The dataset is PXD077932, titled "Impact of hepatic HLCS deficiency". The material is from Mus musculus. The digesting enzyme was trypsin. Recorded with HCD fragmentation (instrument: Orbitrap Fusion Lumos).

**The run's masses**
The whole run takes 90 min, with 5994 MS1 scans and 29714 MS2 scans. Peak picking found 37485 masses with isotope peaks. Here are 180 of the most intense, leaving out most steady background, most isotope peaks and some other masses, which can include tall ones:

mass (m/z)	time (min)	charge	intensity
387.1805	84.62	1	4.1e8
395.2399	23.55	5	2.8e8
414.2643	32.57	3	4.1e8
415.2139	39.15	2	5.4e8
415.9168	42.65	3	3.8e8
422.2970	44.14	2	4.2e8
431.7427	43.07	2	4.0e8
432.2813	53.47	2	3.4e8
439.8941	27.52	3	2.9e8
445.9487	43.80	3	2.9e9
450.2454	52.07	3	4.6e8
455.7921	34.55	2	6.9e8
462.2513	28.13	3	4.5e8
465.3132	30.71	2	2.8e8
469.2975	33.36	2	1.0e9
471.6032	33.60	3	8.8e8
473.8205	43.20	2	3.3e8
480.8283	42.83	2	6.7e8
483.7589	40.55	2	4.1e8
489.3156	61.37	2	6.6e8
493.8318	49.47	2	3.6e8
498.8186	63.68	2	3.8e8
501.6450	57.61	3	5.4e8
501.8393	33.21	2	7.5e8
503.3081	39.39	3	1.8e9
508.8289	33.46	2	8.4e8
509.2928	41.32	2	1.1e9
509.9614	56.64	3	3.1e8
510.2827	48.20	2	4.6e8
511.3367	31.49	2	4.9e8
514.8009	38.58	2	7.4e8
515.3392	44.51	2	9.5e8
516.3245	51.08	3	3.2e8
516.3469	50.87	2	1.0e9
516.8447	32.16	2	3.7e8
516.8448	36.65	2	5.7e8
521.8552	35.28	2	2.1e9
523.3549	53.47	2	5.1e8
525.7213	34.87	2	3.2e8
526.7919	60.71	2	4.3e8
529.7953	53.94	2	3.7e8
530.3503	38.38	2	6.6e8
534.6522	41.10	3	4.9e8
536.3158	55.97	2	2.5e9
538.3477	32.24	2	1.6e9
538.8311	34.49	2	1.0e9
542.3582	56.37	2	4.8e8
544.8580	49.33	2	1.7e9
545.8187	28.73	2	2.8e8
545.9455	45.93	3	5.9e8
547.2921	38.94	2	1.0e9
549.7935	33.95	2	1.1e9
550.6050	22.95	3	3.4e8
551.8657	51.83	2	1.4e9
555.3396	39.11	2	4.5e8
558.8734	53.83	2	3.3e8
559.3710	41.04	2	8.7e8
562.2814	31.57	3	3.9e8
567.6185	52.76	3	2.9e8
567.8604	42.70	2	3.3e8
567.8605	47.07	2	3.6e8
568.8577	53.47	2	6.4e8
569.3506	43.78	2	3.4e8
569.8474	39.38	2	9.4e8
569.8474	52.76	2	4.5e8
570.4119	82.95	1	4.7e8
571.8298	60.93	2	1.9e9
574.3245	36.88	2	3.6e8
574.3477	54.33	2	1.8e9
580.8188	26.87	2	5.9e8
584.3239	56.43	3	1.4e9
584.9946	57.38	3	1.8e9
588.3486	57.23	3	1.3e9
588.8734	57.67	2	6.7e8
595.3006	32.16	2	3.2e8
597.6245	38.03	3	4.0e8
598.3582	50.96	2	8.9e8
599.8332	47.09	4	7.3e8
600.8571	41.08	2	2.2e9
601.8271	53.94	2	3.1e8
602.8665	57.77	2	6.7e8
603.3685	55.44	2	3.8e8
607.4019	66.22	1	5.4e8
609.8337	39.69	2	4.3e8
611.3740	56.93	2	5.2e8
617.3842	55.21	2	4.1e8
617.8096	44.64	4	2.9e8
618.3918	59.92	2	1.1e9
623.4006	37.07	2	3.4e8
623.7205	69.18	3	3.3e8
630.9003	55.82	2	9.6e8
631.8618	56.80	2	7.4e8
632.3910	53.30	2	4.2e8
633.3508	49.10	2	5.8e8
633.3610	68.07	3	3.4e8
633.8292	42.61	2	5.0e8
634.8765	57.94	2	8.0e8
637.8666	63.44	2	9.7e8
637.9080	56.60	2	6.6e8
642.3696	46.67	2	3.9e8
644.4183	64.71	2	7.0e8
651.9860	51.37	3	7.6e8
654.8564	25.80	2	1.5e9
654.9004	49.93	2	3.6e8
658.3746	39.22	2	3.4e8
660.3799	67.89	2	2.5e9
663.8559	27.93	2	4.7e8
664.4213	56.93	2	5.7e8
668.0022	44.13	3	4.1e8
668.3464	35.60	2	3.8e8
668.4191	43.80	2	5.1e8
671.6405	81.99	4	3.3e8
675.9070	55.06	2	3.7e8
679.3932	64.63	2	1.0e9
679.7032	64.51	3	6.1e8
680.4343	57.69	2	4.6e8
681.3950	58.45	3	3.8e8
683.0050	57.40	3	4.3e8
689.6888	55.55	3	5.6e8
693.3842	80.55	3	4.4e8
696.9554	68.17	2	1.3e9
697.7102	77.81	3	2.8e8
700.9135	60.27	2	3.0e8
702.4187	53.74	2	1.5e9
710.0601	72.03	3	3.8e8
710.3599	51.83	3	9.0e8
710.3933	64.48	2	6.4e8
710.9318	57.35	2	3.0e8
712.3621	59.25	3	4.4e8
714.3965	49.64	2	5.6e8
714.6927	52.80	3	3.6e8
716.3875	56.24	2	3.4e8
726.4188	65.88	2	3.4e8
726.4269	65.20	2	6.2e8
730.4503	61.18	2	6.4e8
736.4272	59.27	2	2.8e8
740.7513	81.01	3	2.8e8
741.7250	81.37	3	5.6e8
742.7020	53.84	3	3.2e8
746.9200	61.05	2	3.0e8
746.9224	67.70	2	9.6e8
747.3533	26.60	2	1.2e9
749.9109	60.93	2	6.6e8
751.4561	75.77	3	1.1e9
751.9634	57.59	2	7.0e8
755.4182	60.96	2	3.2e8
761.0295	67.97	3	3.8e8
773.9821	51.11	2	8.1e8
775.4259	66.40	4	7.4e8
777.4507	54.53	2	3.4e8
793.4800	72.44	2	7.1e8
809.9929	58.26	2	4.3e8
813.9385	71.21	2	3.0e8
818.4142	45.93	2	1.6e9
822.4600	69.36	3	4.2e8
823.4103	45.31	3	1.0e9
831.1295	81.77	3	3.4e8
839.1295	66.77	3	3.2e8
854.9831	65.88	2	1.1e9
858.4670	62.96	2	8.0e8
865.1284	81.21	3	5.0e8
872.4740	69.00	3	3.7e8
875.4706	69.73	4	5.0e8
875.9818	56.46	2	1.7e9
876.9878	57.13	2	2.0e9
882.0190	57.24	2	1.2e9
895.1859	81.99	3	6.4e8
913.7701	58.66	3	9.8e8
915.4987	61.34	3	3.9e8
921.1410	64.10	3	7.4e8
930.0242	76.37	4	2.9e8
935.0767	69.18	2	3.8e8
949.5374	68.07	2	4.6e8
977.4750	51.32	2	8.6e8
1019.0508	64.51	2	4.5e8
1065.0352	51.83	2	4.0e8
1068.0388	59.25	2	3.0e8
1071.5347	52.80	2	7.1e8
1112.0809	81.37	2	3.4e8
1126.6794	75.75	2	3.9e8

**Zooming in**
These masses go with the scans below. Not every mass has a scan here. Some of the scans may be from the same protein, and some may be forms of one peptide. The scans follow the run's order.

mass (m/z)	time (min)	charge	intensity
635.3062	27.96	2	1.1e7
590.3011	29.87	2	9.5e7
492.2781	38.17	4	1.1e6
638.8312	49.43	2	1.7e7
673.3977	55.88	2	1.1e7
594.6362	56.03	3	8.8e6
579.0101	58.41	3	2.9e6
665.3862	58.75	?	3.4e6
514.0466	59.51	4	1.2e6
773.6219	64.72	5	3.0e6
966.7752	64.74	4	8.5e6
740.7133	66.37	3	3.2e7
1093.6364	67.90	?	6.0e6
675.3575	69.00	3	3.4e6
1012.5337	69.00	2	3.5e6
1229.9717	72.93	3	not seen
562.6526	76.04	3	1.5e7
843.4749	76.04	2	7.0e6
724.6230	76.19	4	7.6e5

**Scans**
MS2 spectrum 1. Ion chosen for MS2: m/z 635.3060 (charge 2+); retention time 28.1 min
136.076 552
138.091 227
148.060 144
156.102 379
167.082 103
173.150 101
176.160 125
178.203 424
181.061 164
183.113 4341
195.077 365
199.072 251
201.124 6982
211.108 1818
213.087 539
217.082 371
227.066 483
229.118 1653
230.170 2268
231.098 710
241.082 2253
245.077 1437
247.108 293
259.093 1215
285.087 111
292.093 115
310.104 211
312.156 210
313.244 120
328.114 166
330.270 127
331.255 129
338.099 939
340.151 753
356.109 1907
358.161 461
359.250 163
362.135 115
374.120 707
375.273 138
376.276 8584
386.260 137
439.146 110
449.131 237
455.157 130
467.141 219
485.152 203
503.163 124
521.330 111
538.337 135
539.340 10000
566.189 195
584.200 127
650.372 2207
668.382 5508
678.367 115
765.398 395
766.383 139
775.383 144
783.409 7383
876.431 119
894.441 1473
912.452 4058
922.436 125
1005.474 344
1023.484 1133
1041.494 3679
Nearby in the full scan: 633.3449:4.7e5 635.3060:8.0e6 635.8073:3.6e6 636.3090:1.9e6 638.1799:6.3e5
Suggested sequence: EVEEDEYK(tmt) (confidence 0.99)
Labelled peaks: y1 376.276 | y2 539.340 | y3 668.382 | y4 783.409 | y5 912.452 | y6 1041.494 | b2 229.118 | b3 358.161 | y1-NH3 359.250 | y2-H2O 521.330 | y3-H2O 650.372 | y4-H2O 765.398 | y4-NH3 766.383 | y5-H2O 894.441 | y6-H2O 1023.484 | b2-H2O 211.108 | b3-H2O 340.151 | a2 201.124 | int ED-CO 217.082 | int ED-H2O 227.066 | int EE-CO 231.098 | int EE-H2O 241.082 | int ED 245.077 | int EE 259.093 | int EED-H2O 356.109 | int EED 374.120 | int EEDE 503.163 | immonium Y 136.076 | tag ion 230.170

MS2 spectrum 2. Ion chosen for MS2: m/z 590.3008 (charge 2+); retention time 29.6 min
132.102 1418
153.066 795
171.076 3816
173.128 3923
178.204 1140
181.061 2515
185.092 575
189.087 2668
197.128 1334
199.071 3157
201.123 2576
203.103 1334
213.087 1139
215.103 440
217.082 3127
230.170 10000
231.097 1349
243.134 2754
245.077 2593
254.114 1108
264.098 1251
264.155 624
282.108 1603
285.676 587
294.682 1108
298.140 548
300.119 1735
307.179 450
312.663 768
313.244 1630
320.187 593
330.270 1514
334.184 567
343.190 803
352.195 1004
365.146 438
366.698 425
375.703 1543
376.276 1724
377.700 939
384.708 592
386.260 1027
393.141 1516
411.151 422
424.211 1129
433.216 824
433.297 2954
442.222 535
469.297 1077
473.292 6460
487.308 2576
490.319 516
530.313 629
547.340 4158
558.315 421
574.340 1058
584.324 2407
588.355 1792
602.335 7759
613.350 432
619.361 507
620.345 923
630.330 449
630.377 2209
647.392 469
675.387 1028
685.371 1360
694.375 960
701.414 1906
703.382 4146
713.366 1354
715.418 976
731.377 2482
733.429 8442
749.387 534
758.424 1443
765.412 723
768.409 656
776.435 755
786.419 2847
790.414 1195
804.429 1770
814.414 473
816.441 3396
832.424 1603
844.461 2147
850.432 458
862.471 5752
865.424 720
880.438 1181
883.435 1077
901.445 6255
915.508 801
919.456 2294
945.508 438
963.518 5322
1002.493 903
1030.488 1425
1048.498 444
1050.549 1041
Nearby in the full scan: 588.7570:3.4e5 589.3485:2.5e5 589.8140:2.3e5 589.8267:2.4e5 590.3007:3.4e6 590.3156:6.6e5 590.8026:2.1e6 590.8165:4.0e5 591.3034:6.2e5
Suggested sequence: ESTEK(tmt)DEL (confidence 0.99)
Labelled peaks: y1 132.102 | y4 733.429 | y5 862.471 | y6 963.518 | y7 1050.549 | b2 217.082 | b5 804.429 | b6 919.456 | b7 1048.498 | y2-H2O 243.134 | y4-H2O 715.418 | y5-H2O 844.461 | y6-H2O 945.508 | b2-H2O 199.071 | b3-H2O 300.119 | b5-H2O 786.419 | b6-H2O 901.445 | b7-H2O 1030.488 | a2 189.087 | a5 776.435 | int EK(tmt)D-H2O 584.324 | int TEK(tmt) 588.355 | int EK(tmt)D 602.335 | int STEK(tmt) 675.387 | int TEK(tmt)D 703.382 | int EK(tmt)DE 731.377 | tag ion 230.170

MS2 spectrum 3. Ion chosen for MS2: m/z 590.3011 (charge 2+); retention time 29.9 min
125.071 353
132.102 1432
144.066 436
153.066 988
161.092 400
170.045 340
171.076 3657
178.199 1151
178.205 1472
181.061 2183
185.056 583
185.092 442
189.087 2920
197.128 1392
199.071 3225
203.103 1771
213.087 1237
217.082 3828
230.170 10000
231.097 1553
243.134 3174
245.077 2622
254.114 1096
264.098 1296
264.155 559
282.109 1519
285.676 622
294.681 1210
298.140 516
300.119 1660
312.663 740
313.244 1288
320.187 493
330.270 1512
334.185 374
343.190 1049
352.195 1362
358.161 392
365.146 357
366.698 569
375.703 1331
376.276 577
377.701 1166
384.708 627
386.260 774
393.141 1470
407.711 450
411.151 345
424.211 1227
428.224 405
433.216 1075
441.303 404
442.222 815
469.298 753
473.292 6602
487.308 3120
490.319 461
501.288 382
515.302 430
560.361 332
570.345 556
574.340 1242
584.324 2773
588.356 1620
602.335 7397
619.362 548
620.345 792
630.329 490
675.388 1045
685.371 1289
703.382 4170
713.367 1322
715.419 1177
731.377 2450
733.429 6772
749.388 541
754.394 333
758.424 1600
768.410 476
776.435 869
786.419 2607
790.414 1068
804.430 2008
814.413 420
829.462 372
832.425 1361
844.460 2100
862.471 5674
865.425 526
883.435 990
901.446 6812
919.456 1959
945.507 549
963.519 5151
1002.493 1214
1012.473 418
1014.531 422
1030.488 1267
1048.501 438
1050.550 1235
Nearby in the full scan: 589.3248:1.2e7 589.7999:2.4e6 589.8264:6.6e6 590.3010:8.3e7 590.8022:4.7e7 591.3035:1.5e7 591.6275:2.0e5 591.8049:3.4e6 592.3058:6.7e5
The same precursor as scan 2 and at about the same time. The peaks in common include scan 2's b5, b6, b7, y1, y4, y5, y6 and y7.
Suggested sequence: ESTEK(tmt)DEL (confidence 0.99)
Labelled peaks: y1 132.102 | y4 733.429 | y5 862.471 | y6 963.519 | y7 1050.550 | b2 217.082 | b5 804.430 | b6 919.456 | b7 1048.501 | y2-H2O 243.134 | y3-H2O 358.161 | y4-H2O 715.419 | y5-H2O 844.460 | y6-H2O 945.507 | b2-H2O 199.071 | b3-H2O 300.119 | b5-H2O 786.419 | b6-H2O 901.446 | b7-H2O 1030.488 | a2 189.087 | a5 776.435 | int TEK(tmt)-H2O 570.345 | int EK(tmt)D-H2O 584.324 | int TEK(tmt) 588.356 | int EK(tmt)D 602.335 | int STEK(tmt) 675.388 | int TEK(tmt)D 703.382 | int EK(tmt)DE 731.377 | tag ion 230.170

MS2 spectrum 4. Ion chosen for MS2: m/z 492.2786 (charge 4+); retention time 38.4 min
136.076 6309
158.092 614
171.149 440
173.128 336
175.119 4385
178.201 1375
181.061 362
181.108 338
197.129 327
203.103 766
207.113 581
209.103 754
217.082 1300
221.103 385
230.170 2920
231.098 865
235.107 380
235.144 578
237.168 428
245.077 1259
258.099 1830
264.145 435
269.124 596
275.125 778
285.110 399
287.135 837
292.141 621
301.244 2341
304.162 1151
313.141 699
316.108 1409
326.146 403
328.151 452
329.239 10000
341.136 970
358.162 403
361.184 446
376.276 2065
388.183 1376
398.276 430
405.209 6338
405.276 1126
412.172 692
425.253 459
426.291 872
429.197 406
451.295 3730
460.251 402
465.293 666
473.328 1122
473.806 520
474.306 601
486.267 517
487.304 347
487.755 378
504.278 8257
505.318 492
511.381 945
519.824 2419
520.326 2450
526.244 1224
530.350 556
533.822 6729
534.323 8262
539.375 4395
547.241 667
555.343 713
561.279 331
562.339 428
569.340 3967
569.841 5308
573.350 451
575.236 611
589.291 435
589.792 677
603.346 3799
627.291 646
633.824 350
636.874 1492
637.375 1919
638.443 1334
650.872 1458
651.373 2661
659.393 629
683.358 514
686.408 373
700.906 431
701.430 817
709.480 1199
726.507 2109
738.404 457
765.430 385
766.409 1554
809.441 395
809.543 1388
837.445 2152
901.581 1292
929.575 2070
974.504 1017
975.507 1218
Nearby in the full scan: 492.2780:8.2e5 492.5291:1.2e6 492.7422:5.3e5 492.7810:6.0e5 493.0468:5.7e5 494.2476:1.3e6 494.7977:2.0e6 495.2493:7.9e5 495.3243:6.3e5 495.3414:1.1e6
Suggested sequence: unassigned

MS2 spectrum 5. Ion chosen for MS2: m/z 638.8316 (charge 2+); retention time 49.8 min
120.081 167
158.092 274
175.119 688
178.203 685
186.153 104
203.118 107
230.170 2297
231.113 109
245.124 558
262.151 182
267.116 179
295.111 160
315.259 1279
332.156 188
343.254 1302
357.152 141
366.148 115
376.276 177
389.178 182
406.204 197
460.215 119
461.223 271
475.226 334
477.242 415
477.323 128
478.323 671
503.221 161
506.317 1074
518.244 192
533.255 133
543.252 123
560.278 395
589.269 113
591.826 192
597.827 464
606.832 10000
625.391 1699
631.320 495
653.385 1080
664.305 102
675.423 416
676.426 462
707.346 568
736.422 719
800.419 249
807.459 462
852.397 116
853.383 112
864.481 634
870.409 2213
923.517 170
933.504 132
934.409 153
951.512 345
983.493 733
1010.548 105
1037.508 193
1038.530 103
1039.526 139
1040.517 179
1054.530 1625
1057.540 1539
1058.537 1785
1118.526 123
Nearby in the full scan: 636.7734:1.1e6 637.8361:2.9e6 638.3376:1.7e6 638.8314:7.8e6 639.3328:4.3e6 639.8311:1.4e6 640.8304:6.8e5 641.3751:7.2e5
Suggested sequence: (tmt)-IYFM(ox)AGSSR (confidence 0.99)
Labelled peaks: y1 175.119 | y2 262.151 | y4 406.204 | y5 477.242 | y8 934.409 | b1 343.254 | b2 506.317 | b3 653.385 | b4 800.419 | y1-NH3 158.092 | y2-NH3 245.124 | y3-NH3 332.156 | y4-NH3 389.178 | y5-NH3 460.215 | y6-CH4SO 560.278 | y7-CH4SO 707.346 | y8-CH4SO 870.409 | b4-CH4SO 736.422 | b5-CH4SO 807.459 | b6-CH4SO 864.481 | b7-CH4SO 951.512 | a1 315.259 | a2 478.323 | a3 625.391 | precursor-CH4SO++ 606.832 | int FM(ox)A 366.148 | immonium F 120.081 | tag ion 230.170

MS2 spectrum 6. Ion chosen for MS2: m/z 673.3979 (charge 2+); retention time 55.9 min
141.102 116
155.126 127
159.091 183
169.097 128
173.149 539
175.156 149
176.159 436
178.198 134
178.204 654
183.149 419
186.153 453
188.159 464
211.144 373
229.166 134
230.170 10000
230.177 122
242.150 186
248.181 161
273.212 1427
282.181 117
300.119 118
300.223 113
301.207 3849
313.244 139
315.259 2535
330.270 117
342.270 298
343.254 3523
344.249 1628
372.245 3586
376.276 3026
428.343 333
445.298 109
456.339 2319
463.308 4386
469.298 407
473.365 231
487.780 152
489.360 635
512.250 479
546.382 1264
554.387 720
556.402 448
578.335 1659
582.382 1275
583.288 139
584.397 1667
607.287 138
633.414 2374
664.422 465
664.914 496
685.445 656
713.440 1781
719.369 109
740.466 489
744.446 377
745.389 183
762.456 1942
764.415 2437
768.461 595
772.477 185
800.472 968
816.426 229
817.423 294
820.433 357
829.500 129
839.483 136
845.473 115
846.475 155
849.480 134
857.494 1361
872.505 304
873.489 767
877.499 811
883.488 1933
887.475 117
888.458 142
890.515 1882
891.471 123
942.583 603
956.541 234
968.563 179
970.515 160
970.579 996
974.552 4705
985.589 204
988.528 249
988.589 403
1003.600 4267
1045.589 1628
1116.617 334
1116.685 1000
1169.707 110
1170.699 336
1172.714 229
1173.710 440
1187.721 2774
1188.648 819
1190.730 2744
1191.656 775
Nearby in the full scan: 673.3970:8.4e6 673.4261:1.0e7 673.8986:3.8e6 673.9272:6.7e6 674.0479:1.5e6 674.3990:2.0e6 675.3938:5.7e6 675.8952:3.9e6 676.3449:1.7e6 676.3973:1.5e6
Suggested sequence: (tmt)-AAPLWDSK(tmt) (confidence 0.99)
Labelled peaks: y1 376.276 | y2 463.308 | y3 578.335 | y4 764.415 | y5 877.499 | y6 974.552 | y6++ 487.780 | y7 1045.589 | b1 301.207 | b2 372.245 | b3 469.298 | b4 582.382 | b5 768.461 | b6 883.488 | b7 970.515 | y2-H2O 445.298 | y6-H2O 956.541 | a1 273.212 | a2 344.249 | a4 554.387 | a5 740.466 | int APL 282.181 | int PLWD 512.250 | immonium W 159.091 | tag ion 230.170
Probable co-eluting peptide: (tmt)-ILQESGLK(tmt) (2+, m/z 673.43): b2 456.339 | y2 489.360 | y3 546.382 | b3 584.397 | y4 633.414 | b4 713.440 | y5 762.456 | b5 800.472 | b6 857.494 | y6 890.515 | b7 970.579 | y7 1003.600

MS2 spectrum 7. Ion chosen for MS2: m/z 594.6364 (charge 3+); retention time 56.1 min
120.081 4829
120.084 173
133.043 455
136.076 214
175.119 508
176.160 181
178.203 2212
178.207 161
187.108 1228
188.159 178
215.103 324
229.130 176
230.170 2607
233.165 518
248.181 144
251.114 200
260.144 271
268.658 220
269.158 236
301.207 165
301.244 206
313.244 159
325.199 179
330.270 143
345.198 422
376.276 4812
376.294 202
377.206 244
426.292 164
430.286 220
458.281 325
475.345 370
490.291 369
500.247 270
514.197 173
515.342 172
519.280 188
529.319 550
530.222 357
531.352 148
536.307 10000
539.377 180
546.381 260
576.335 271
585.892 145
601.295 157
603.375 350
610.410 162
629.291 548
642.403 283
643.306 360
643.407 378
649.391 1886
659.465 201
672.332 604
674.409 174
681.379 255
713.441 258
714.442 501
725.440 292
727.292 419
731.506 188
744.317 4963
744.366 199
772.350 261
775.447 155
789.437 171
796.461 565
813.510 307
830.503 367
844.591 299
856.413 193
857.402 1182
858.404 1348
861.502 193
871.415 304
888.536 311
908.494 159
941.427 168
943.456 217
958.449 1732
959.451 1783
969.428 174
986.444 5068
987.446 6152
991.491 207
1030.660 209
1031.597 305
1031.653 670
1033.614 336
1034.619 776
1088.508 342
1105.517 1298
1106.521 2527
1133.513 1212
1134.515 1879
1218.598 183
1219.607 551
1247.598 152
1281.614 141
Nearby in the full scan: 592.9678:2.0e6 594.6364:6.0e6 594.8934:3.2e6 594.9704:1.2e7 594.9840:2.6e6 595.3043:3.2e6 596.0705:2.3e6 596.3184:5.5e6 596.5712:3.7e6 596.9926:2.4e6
Suggested sequence: DVEREDIEFIC(cam)K(tmt) (confidence 0.99)
Labelled peaks: y1 376.276 | y2 536.307 | y2++ 268.658 | y3 649.391 | y3++ 325.199 | y4 796.461 | b2 215.103 | b4 500.247 | b5 629.291 | b6 744.317 | b7 857.402 | b8 986.444 | b9 1133.513 | y2-NH3 519.280 | y2-NH3++ 260.144 | b6-NH3 727.292 | a2 187.108 | a5 601.295 | a8 958.449 | a9 1105.517 | int ERED 530.222 | immonium F 120.081 | immonium C(cam) 133.043 | tag ion 230.170 | a8 isotope 959.451 | b8 isotope 987.446

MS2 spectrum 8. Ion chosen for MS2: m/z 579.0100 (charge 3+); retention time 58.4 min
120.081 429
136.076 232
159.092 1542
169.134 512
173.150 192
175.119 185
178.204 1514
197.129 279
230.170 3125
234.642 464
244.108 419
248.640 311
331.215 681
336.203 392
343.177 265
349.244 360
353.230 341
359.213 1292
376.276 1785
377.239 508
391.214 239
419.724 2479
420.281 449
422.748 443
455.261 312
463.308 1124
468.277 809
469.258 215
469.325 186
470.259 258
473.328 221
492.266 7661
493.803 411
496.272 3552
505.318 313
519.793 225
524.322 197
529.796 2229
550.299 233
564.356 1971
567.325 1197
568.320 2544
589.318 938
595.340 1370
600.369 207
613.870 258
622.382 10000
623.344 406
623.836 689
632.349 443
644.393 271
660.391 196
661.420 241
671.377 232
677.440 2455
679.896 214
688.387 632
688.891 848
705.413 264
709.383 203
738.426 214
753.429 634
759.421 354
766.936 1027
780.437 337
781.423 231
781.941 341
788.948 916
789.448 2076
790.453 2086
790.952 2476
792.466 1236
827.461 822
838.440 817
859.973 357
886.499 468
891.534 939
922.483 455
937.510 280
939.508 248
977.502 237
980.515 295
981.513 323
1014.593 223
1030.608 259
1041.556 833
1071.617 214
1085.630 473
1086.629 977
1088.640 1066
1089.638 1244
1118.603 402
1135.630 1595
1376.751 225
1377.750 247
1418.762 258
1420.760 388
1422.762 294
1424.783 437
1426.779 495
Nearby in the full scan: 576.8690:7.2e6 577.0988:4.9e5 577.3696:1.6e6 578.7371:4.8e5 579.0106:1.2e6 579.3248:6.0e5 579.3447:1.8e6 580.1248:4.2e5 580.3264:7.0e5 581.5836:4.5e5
Suggested sequence: (tmt)-FDPVRVDITSK(tmt) (confidence 0.99)
Labelled peaks: y1 376.276 | y2 463.308 | y3 564.356 | y4 677.440 | y5 792.466 | y6 891.534 | y7++ 524.322 | y9++ 622.382 | y10++ 679.896 | b1 377.239 | b2 492.266 | b3 589.318 | b4 688.387 | b5++ 422.748 | b7++ 529.796 | y7-NH3 1030.608 | y9-NH3++ 613.870 | b5-NH3 827.461 | b7-NH3 1041.556 | b10-H2O++ 671.377 | a1 349.244 | a4 660.391 | int PV-CO 169.134 | int PV 197.129 | int PVR 353.230 | int PVRVD 567.325 | immonium F 120.081 | tag ion 230.170
Probable co-eluting peptide: (tmt)-EHVWGVLQPVYDREK(tmt) (4+, m/z 579.08): b2 496.272 | y2 505.318 | b3 595.340 | y3 661.420 | b4 781.423 | b5 838.440 | b6 937.510 | y5 939.508 | y7 1135.630

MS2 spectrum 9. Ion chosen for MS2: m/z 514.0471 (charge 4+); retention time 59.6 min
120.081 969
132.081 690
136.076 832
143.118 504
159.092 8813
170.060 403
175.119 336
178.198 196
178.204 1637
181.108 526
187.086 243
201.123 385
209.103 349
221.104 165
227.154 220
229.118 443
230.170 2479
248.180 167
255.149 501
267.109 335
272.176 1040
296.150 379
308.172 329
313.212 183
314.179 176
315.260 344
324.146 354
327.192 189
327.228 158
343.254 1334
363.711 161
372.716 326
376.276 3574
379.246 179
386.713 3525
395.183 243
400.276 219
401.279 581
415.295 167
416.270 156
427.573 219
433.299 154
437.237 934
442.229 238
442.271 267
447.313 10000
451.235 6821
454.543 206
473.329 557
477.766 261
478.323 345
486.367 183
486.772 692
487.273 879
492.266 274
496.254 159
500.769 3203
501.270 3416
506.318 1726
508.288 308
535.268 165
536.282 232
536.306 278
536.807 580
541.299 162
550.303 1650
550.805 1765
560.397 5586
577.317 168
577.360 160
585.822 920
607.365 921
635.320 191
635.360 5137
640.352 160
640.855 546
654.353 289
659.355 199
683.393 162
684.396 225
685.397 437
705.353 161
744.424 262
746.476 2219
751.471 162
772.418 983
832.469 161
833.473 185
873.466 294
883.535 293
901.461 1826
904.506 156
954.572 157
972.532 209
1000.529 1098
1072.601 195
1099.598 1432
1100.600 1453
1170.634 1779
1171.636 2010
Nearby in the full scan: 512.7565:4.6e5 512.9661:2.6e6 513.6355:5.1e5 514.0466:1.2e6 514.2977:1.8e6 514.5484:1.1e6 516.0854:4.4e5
Suggested sequence: (tmt)-LYEHEVVAHWIAK(tmt) (confidence 0.99)
Labelled peaks: y1 376.276 | y2 447.313 | y3 560.397 | y4 746.476 | y5 883.535 | y5++ 442.271 | y6 954.572 | b1 343.254 | b2 506.318 | b3 635.360 | b4 772.418 | b4++ 386.713 | b5 901.461 | b5++ 451.235 | b6 1000.529 | b6++ 500.769 | b7 1099.598 | b7++ 550.303 | b8 1170.634 | b8++ 585.822 | b9++ 654.353 | b5-H2O++ 442.229 | b7-H2O++ 541.299 | a1 315.260 | a2 478.323 | a3 607.365 | a4 744.424 | a5 873.466 | a6 972.532 | int AH-CO 181.108 | int EV-CO 201.123 | int AH 209.103 | int EV 229.118 | int EH 267.109 | int HW-CO 296.150 | int VAH 308.172 | int HW 324.146 | int AHW 395.183 | immonium Y 136.076 | immonium W 159.092 | tag ion 230.170 | b6++ isotope 501.270 | b7++ isotope 550.805 | b7 isotope 1100.600 | b8 isotope 1171.636

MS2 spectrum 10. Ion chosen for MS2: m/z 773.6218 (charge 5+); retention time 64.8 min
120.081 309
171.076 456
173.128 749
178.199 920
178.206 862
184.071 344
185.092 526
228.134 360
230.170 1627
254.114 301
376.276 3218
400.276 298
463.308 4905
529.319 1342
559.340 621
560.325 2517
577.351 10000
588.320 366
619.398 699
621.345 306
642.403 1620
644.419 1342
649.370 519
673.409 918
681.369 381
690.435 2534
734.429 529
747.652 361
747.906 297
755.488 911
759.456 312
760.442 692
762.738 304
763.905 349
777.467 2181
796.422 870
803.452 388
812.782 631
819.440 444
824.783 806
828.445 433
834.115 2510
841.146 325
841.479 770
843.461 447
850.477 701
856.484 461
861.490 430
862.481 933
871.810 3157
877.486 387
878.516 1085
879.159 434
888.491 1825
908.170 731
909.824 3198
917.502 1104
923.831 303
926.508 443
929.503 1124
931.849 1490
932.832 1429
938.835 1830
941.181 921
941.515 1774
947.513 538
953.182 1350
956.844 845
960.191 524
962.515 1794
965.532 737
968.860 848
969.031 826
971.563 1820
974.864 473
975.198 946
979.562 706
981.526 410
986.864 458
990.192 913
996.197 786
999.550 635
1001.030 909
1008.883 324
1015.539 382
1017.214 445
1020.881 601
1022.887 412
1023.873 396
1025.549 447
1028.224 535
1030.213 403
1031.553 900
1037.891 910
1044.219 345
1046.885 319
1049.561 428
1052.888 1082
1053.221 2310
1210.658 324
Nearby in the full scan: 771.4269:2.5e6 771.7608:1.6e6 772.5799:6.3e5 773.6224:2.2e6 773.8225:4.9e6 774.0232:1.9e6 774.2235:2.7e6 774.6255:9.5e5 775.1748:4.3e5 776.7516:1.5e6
Suggested sequence: (tmt)-GLEILTDM(ox)SRPVQLSDRETLLNSATTSLNSK(tmt) (confidence 0.99)
Labelled peaks: y1 376.276 | y2 463.308 | y3 577.351 | y4 690.435 | y5 777.467 | y6 878.516 | y7 979.562 | b2 400.276 | b3 529.319 | b4 642.403 | b5 755.488 | b7 971.563 | b10++ 681.369 | b13++ 843.461 | b16++ 1001.030 | b18+++ 762.738 | b19+++ 796.422 | b20+++ 834.115 | b21+++ 871.810 | b22+++ 909.824 | b23+++ 938.835 | b24+++ 962.515 | b25+++ 996.197 | y3-H2O 559.340 | y3-NH3 560.325 | y4-NH3 673.409 | y5-H2O 759.456 | y5-NH3 760.442 | y6-NH3 861.490 | y16-NH3++ 981.526 | int VQ 228.134 | tag ion 230.170

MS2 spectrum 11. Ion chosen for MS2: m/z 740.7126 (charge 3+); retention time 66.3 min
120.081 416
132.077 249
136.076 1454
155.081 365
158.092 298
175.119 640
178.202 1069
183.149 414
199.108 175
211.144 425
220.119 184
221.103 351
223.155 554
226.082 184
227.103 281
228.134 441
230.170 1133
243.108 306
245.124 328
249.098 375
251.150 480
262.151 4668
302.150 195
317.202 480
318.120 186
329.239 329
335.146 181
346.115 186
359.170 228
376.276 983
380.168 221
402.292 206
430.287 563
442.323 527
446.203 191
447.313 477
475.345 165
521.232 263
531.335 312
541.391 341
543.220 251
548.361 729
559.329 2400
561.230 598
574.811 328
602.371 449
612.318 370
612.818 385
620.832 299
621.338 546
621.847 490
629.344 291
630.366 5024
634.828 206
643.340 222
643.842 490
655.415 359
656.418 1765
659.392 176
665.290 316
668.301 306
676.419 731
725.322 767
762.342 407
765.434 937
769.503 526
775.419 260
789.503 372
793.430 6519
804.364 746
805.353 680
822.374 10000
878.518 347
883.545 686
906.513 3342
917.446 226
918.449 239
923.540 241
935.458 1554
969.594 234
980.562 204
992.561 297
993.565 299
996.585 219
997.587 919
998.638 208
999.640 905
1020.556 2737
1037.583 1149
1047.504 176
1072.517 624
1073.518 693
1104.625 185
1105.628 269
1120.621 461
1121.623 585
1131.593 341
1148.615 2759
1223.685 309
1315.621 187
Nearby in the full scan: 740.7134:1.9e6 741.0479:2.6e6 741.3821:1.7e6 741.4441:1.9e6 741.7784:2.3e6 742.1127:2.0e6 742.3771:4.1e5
Suggested sequence: (tmt)-SLEAYLNQHLPGFGSDSR (confidence 0.99)
Labelled peaks: y1 175.119 | y2 262.151 | y5 521.232 | y6 668.301 | y7 725.322 | y8 822.374 | y9 935.458 | y10 1072.517 | b1 317.202 | b2 430.287 | b3 559.329 | b4 630.366 | b5 793.430 | b6 906.513 | b7 1020.556 | b8 1148.615 | b9++ 643.340 | y1-NH3 158.092 | y2-NH3 245.124 | y3-H2O 359.170 | y4-H2O 446.203 | y8-H2O 804.364 | y8-NH3 805.353 | y9-H2O 917.446 | b5-H2O 775.419 | b8-NH3 1131.593 | b9-NH3++ 634.828 | a2 402.292 | a3 531.335 | a4 602.371 | a5 765.434 | a6 878.518 | a7 992.561 | a8 1120.621 | int PG 155.081 | int LP-CO 183.149 | int LP 211.144 | int HL-CO 223.155 | int LN 228.134 | int NQ 243.108 | int HL 251.150 | int PGF 302.150 | int NQH 380.168 | int PGFGSD 561.230 | immonium F 120.081 | immonium Y 136.076 | tag ion 230.170 | y9-H2O isotope 918.449 | a7 isotope 993.565 | y10 isotope 1073.518 | a8 isotope 1121.623
Probable co-eluting peptide: (tmt)-VLVDINNPEPLIQTAK(tmt) (3+, m/z 741.44): y1 376.276 | b2 442.323 | y2 447.313 | b3 541.391 | y3 548.361 | b4 656.418 | y4 676.419 | b5 769.503 | y5 789.503 | b6 883.545 | b7 997.587 | y7 999.640 | b9 1223.685

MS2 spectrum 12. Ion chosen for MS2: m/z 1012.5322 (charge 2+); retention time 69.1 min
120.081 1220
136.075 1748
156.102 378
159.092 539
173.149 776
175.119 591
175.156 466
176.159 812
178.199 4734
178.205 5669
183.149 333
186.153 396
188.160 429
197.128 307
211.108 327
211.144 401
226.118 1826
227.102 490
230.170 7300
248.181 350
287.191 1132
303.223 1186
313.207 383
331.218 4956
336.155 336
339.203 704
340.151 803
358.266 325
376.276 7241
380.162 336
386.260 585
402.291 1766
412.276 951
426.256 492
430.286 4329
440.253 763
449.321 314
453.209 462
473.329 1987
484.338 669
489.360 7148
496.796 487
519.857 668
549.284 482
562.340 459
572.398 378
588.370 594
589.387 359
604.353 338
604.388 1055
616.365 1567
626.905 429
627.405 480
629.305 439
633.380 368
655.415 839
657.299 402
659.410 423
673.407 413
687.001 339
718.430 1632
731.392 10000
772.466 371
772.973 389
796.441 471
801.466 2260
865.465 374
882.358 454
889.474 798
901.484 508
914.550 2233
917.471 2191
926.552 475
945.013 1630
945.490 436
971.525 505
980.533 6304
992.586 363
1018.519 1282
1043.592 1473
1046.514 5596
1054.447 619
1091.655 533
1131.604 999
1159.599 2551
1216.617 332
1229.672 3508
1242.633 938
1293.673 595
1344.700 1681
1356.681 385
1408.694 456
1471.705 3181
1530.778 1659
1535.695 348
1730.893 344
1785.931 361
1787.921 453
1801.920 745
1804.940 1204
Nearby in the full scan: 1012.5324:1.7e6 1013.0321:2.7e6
Suggested sequence: (tmt)-TVWDWELM(ox)NDIK(tmt) (confidence 0.99)
Labelled peaks: y1 376.276 | y2 489.360 | y3 604.388 | y4 718.430 | y5 865.465 | y8 1293.673 | y9 1408.694 | b1 331.218 | b2 430.286 | b3 616.365 | b4 731.392 | b5 917.471 | b6 1046.514 | b7 1159.599 | b10 1535.695 | y1-H2O 358.266 | y5-CH4SO 801.466 | y6-CH4SO 914.550 | y7-CH4SO 1043.592 | y8-CH4SO 1229.672 | y9-CH4SO 1344.700 | y10-CH4SO 1530.778 | b2-H2O 412.276 | b8-CH4SO 1242.633 | b9-CH4SO 1356.681 | b10-CH4SO 1471.705 | a1 303.223 | a2 402.291 | a3 588.370 | a5 889.474 | a6 1018.519 | a7 1131.604 | precursor-CH4SO++ 980.533 | immonium W 159.092 | tag ion 230.170

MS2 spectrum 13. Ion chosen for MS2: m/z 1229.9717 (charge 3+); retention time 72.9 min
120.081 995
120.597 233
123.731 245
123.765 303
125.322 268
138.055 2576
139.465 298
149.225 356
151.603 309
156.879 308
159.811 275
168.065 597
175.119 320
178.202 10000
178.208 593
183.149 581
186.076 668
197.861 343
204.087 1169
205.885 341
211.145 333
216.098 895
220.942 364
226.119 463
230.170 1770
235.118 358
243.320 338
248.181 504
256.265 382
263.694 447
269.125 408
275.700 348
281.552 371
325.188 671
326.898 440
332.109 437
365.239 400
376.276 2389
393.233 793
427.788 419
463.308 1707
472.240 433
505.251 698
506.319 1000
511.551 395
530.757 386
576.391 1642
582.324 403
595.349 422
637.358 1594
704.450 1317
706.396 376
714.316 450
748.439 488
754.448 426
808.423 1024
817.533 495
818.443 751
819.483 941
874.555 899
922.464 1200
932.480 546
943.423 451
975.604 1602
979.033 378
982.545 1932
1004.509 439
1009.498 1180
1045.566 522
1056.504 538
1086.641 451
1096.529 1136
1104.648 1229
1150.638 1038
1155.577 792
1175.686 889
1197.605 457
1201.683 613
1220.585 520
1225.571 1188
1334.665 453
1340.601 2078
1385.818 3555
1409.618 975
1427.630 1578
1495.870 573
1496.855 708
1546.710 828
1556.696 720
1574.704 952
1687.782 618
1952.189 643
Suggested sequence: (tmt)-YLMGNNSSEDSFLTANTVQPLAETGLQLSK(tmt) via the M+1 peak (confidence 0.98)
Labelled peaks: y1 376.276 | y2 463.308 | y3 576.391 | y4 704.450 | y5 817.533 | y6 874.555 | y7 975.604 | y8 1104.648 | y9 1175.686 | y11 1385.818 | b1 393.233 | b2 506.319 | b3 637.358 | b5 808.423 | b6 922.464 | b7 1009.498 | b8 1096.529 | b9 1225.571 | b10 1340.601 | b11 1427.630 | b12 1574.704 | b13 1687.782 | y8-H2O 1086.641 | y12-H2O 1495.870 | y12-NH3 1496.855 | y12-H2O++ 748.439 | b11-H2O 1409.618 | b12-H2O 1556.696 | a1 365.239 | a12 1546.710 | int PL-CO 183.149 | int PL 211.145 | int NT 216.098 | int QP 226.119 | int VQP 325.188 | int SED 332.109 | immonium F 120.081 | tag ion 230.170

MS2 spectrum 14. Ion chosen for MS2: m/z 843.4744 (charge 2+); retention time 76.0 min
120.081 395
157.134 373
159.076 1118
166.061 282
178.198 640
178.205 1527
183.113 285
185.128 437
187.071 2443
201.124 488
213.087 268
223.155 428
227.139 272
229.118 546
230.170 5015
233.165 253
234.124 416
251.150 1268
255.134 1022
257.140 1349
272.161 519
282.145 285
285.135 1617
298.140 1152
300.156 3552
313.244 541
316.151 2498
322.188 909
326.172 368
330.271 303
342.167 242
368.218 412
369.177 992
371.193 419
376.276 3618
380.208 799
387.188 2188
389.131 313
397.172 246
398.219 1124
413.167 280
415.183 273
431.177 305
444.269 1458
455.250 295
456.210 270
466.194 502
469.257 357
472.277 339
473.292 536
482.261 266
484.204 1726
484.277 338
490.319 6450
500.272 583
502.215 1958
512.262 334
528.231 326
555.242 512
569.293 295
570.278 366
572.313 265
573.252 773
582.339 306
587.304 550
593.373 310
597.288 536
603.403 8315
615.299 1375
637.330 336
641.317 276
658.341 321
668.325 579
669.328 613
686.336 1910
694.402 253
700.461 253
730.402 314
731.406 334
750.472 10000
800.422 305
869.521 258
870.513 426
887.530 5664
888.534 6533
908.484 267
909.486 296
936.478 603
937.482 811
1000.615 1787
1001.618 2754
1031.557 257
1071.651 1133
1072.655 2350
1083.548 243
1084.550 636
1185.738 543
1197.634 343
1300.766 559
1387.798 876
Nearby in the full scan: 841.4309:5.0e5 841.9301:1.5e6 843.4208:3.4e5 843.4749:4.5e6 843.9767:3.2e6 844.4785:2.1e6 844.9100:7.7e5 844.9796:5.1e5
Suggested sequence: DALSDLALHFLNK(tmt) (confidence 0.99)
Labelled peaks: y1 376.276 | y2 490.319 | y3 603.403 | y4 750.472 | y5 887.530 | y6 1000.615 | y7 1071.651 | b2 187.071 | b3 300.156 | b4 387.188 | b5 502.215 | b6 615.299 | b7 686.336 | b9 936.478 | b10 1083.548 | y2-NH3 473.292 | y5-NH3 870.513 | b3-H2O 282.145 | b4-H2O 369.177 | b5-H2O 484.204 | b6-H2O 597.288 | b7-H2O 668.325 | a2 159.076 | a3 272.161 | a6 587.304 | a7 658.341 | a9 908.484 | int AL-CO 157.134 | int LS-H2O 183.113 | int AL 185.128 | int LS 201.124 | int LH-CO 223.155 | int DL 229.118 | int LH 251.150 | int HF-CO 257.140 | int HF 285.135 | int LSD-H2O 298.140 | int LSD 316.151 | int ALH 322.188 | int LHF 398.219 | int ALHF 469.257 | int HFLN 512.262 | immonium F 120.081 | tag ion 230.170 | a9 isotope 909.486

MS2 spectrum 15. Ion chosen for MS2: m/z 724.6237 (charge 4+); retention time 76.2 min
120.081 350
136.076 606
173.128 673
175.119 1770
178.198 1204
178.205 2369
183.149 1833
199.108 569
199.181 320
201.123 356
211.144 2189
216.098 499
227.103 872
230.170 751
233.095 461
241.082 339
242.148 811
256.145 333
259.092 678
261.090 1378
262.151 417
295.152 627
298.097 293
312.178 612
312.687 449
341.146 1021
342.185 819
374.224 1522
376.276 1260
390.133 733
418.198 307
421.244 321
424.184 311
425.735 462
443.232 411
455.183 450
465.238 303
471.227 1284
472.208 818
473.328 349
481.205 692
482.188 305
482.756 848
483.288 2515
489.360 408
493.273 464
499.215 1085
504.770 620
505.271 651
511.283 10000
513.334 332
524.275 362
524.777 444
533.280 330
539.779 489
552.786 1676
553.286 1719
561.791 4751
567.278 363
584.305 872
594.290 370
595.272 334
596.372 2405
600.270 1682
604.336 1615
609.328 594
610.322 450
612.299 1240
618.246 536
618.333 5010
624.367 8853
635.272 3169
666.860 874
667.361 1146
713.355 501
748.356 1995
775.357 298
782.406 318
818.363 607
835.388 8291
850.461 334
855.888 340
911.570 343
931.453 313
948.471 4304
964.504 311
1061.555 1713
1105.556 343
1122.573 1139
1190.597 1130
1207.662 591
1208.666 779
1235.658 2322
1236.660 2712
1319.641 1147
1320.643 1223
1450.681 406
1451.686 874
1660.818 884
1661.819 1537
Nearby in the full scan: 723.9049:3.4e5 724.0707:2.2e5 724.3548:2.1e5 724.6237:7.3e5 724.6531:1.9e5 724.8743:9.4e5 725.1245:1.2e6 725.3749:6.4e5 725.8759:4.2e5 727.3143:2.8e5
Suggested sequence: (tmt)-GSHIPENTGIPLMEELISIYC(cam)HR (confidence 0.99)
Labelled peaks: y1 175.119 | y2 312.178 | y3 472.208 | y4 635.272 | y5 748.356 | y6 835.388 | y6++ 418.198 | y7 948.471 | y8 1061.555 | y9 1190.597 | y10 1319.641 | y11 1450.681 | y13 1660.818 | b2 374.224 | b3 511.283 | b3++ 256.145 | b4 624.367 | b4++ 312.687 | b6 850.461 | b6++ 425.735 | b7 964.504 | b7++ 482.756 | b8++ 533.280 | b9 1122.573 | b9++ 561.791 | b10 1235.658 | b10++ 618.333 | b11++ 666.860 | y2-NH3 295.152 | y3-NH3 455.183 | y4-NH3 618.246 | y6-NH3 818.363 | y7-NH3 931.453 | b3-H2O 493.273 | b8-H2O++ 524.275 | b9-NH3 1105.556 | b9-H2O++ 552.786 | b10-H2O++ 609.328 | a3 483.288 | a4 596.372 | a10 1207.662 | int IS-CO 173.128 | int IP-CO 183.149 | int PE-CO 199.108 | int IS 201.123 | int IP 211.144 | int NT 216.098 | int PE 227.103 | int ME-CO 233.095 | int EE-H2O 241.082 | int EE 259.092 | int ME 261.090 | int C(cam)H 298.097 | int PEN 341.146 | int PLM 342.185 | int MEE 390.133 | int PLME 471.227 | int PENTG 499.215 | int PLMEE 600.270 | int PENTGI 612.299 | int PLMEEL 713.355 | immonium Y 136.076 | tag ion 230.170 | b8-H2O++ isotope 524.777 | b9-H2O++ isotope 553.286 | b11++ isotope 667.361 | a10 isotope 1208.666 | b10 isotope 1236.660 | y10 isotope 1320.643 | y13 isotope 1661.819

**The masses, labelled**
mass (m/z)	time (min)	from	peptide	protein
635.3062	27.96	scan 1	EVEEDEYK(tmt)	Hsp90b1
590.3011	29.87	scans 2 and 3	ESTEK(tmt)DEL	Hsp90b1
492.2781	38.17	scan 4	unknown	-
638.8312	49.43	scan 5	(tmt)-IYFM(ox)AGSSR	Hsp90b1
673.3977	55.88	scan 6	(tmt)-AAPLWDSK(tmt)	Prkag1 (or a close relative)
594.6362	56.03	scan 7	DVEREDIEFIC(cam)K(tmt)	Cct4
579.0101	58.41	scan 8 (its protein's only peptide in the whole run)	(tmt)-FDPVRVDITSK(tmt)	Emc7 (rests on one peptide)
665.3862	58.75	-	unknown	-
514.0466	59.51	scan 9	(tmt)-LYEHEVVAHWIAK(tmt)	Acad11
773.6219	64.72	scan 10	(tmt)-GLEILTDM(ox)SRPVQLSDRETLLNSATTSLNSK(tmt)	Cct4
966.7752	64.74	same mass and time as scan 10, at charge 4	(tmt)-GLEILTDM(ox)SRPVQLSDRETLLNSATTSLNSK(tmt)	Cct4
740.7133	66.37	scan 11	(tmt)-SLEAYLNQHLPGFGSDSR	Acad11
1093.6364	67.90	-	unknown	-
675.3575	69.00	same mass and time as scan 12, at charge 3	(tmt)-TVWDWELM(ox)NDIK(tmt)	Hsp90b1
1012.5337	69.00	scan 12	(tmt)-TVWDWELM(ox)NDIK(tmt)	Hsp90b1
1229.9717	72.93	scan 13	(tmt)-YLMGNNSSEDSFLTANTVQPLAETGLQLSK(tmt) via the M+1 peak	Acad11
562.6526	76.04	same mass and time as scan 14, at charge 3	DALSDLALHFLNK(tmt)	Cct4
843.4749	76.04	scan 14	DALSDLALHFLNK(tmt)	Cct4
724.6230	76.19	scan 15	(tmt)-GSHIPENTGIPLMEELISIYC(cam)HR	Acad11

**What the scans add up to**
- Scans 1, 2, 3, 5 and 12: 4 peptides of Endoplasmin (Hsp90b1, P08113). These scans cover residues 329-340, 349-356, 538-546 and 795-802 of its 802 residues.
- Scans 7, 10 and 14: 3 peptides of T-complex protein 1 subunit delta (Cct4, P80315). These scans cover residues 144-174, 307-319 and 327-338 of its 539 residues.
- Scans 9, 11, 13 and 15: 4 peptides of Acyl-CoA dehydrogenase family member 11 (Acad11, Q80XL6). These scans cover residues 22-39, 272-294, 326-355 and 663-675 of its 779 residues.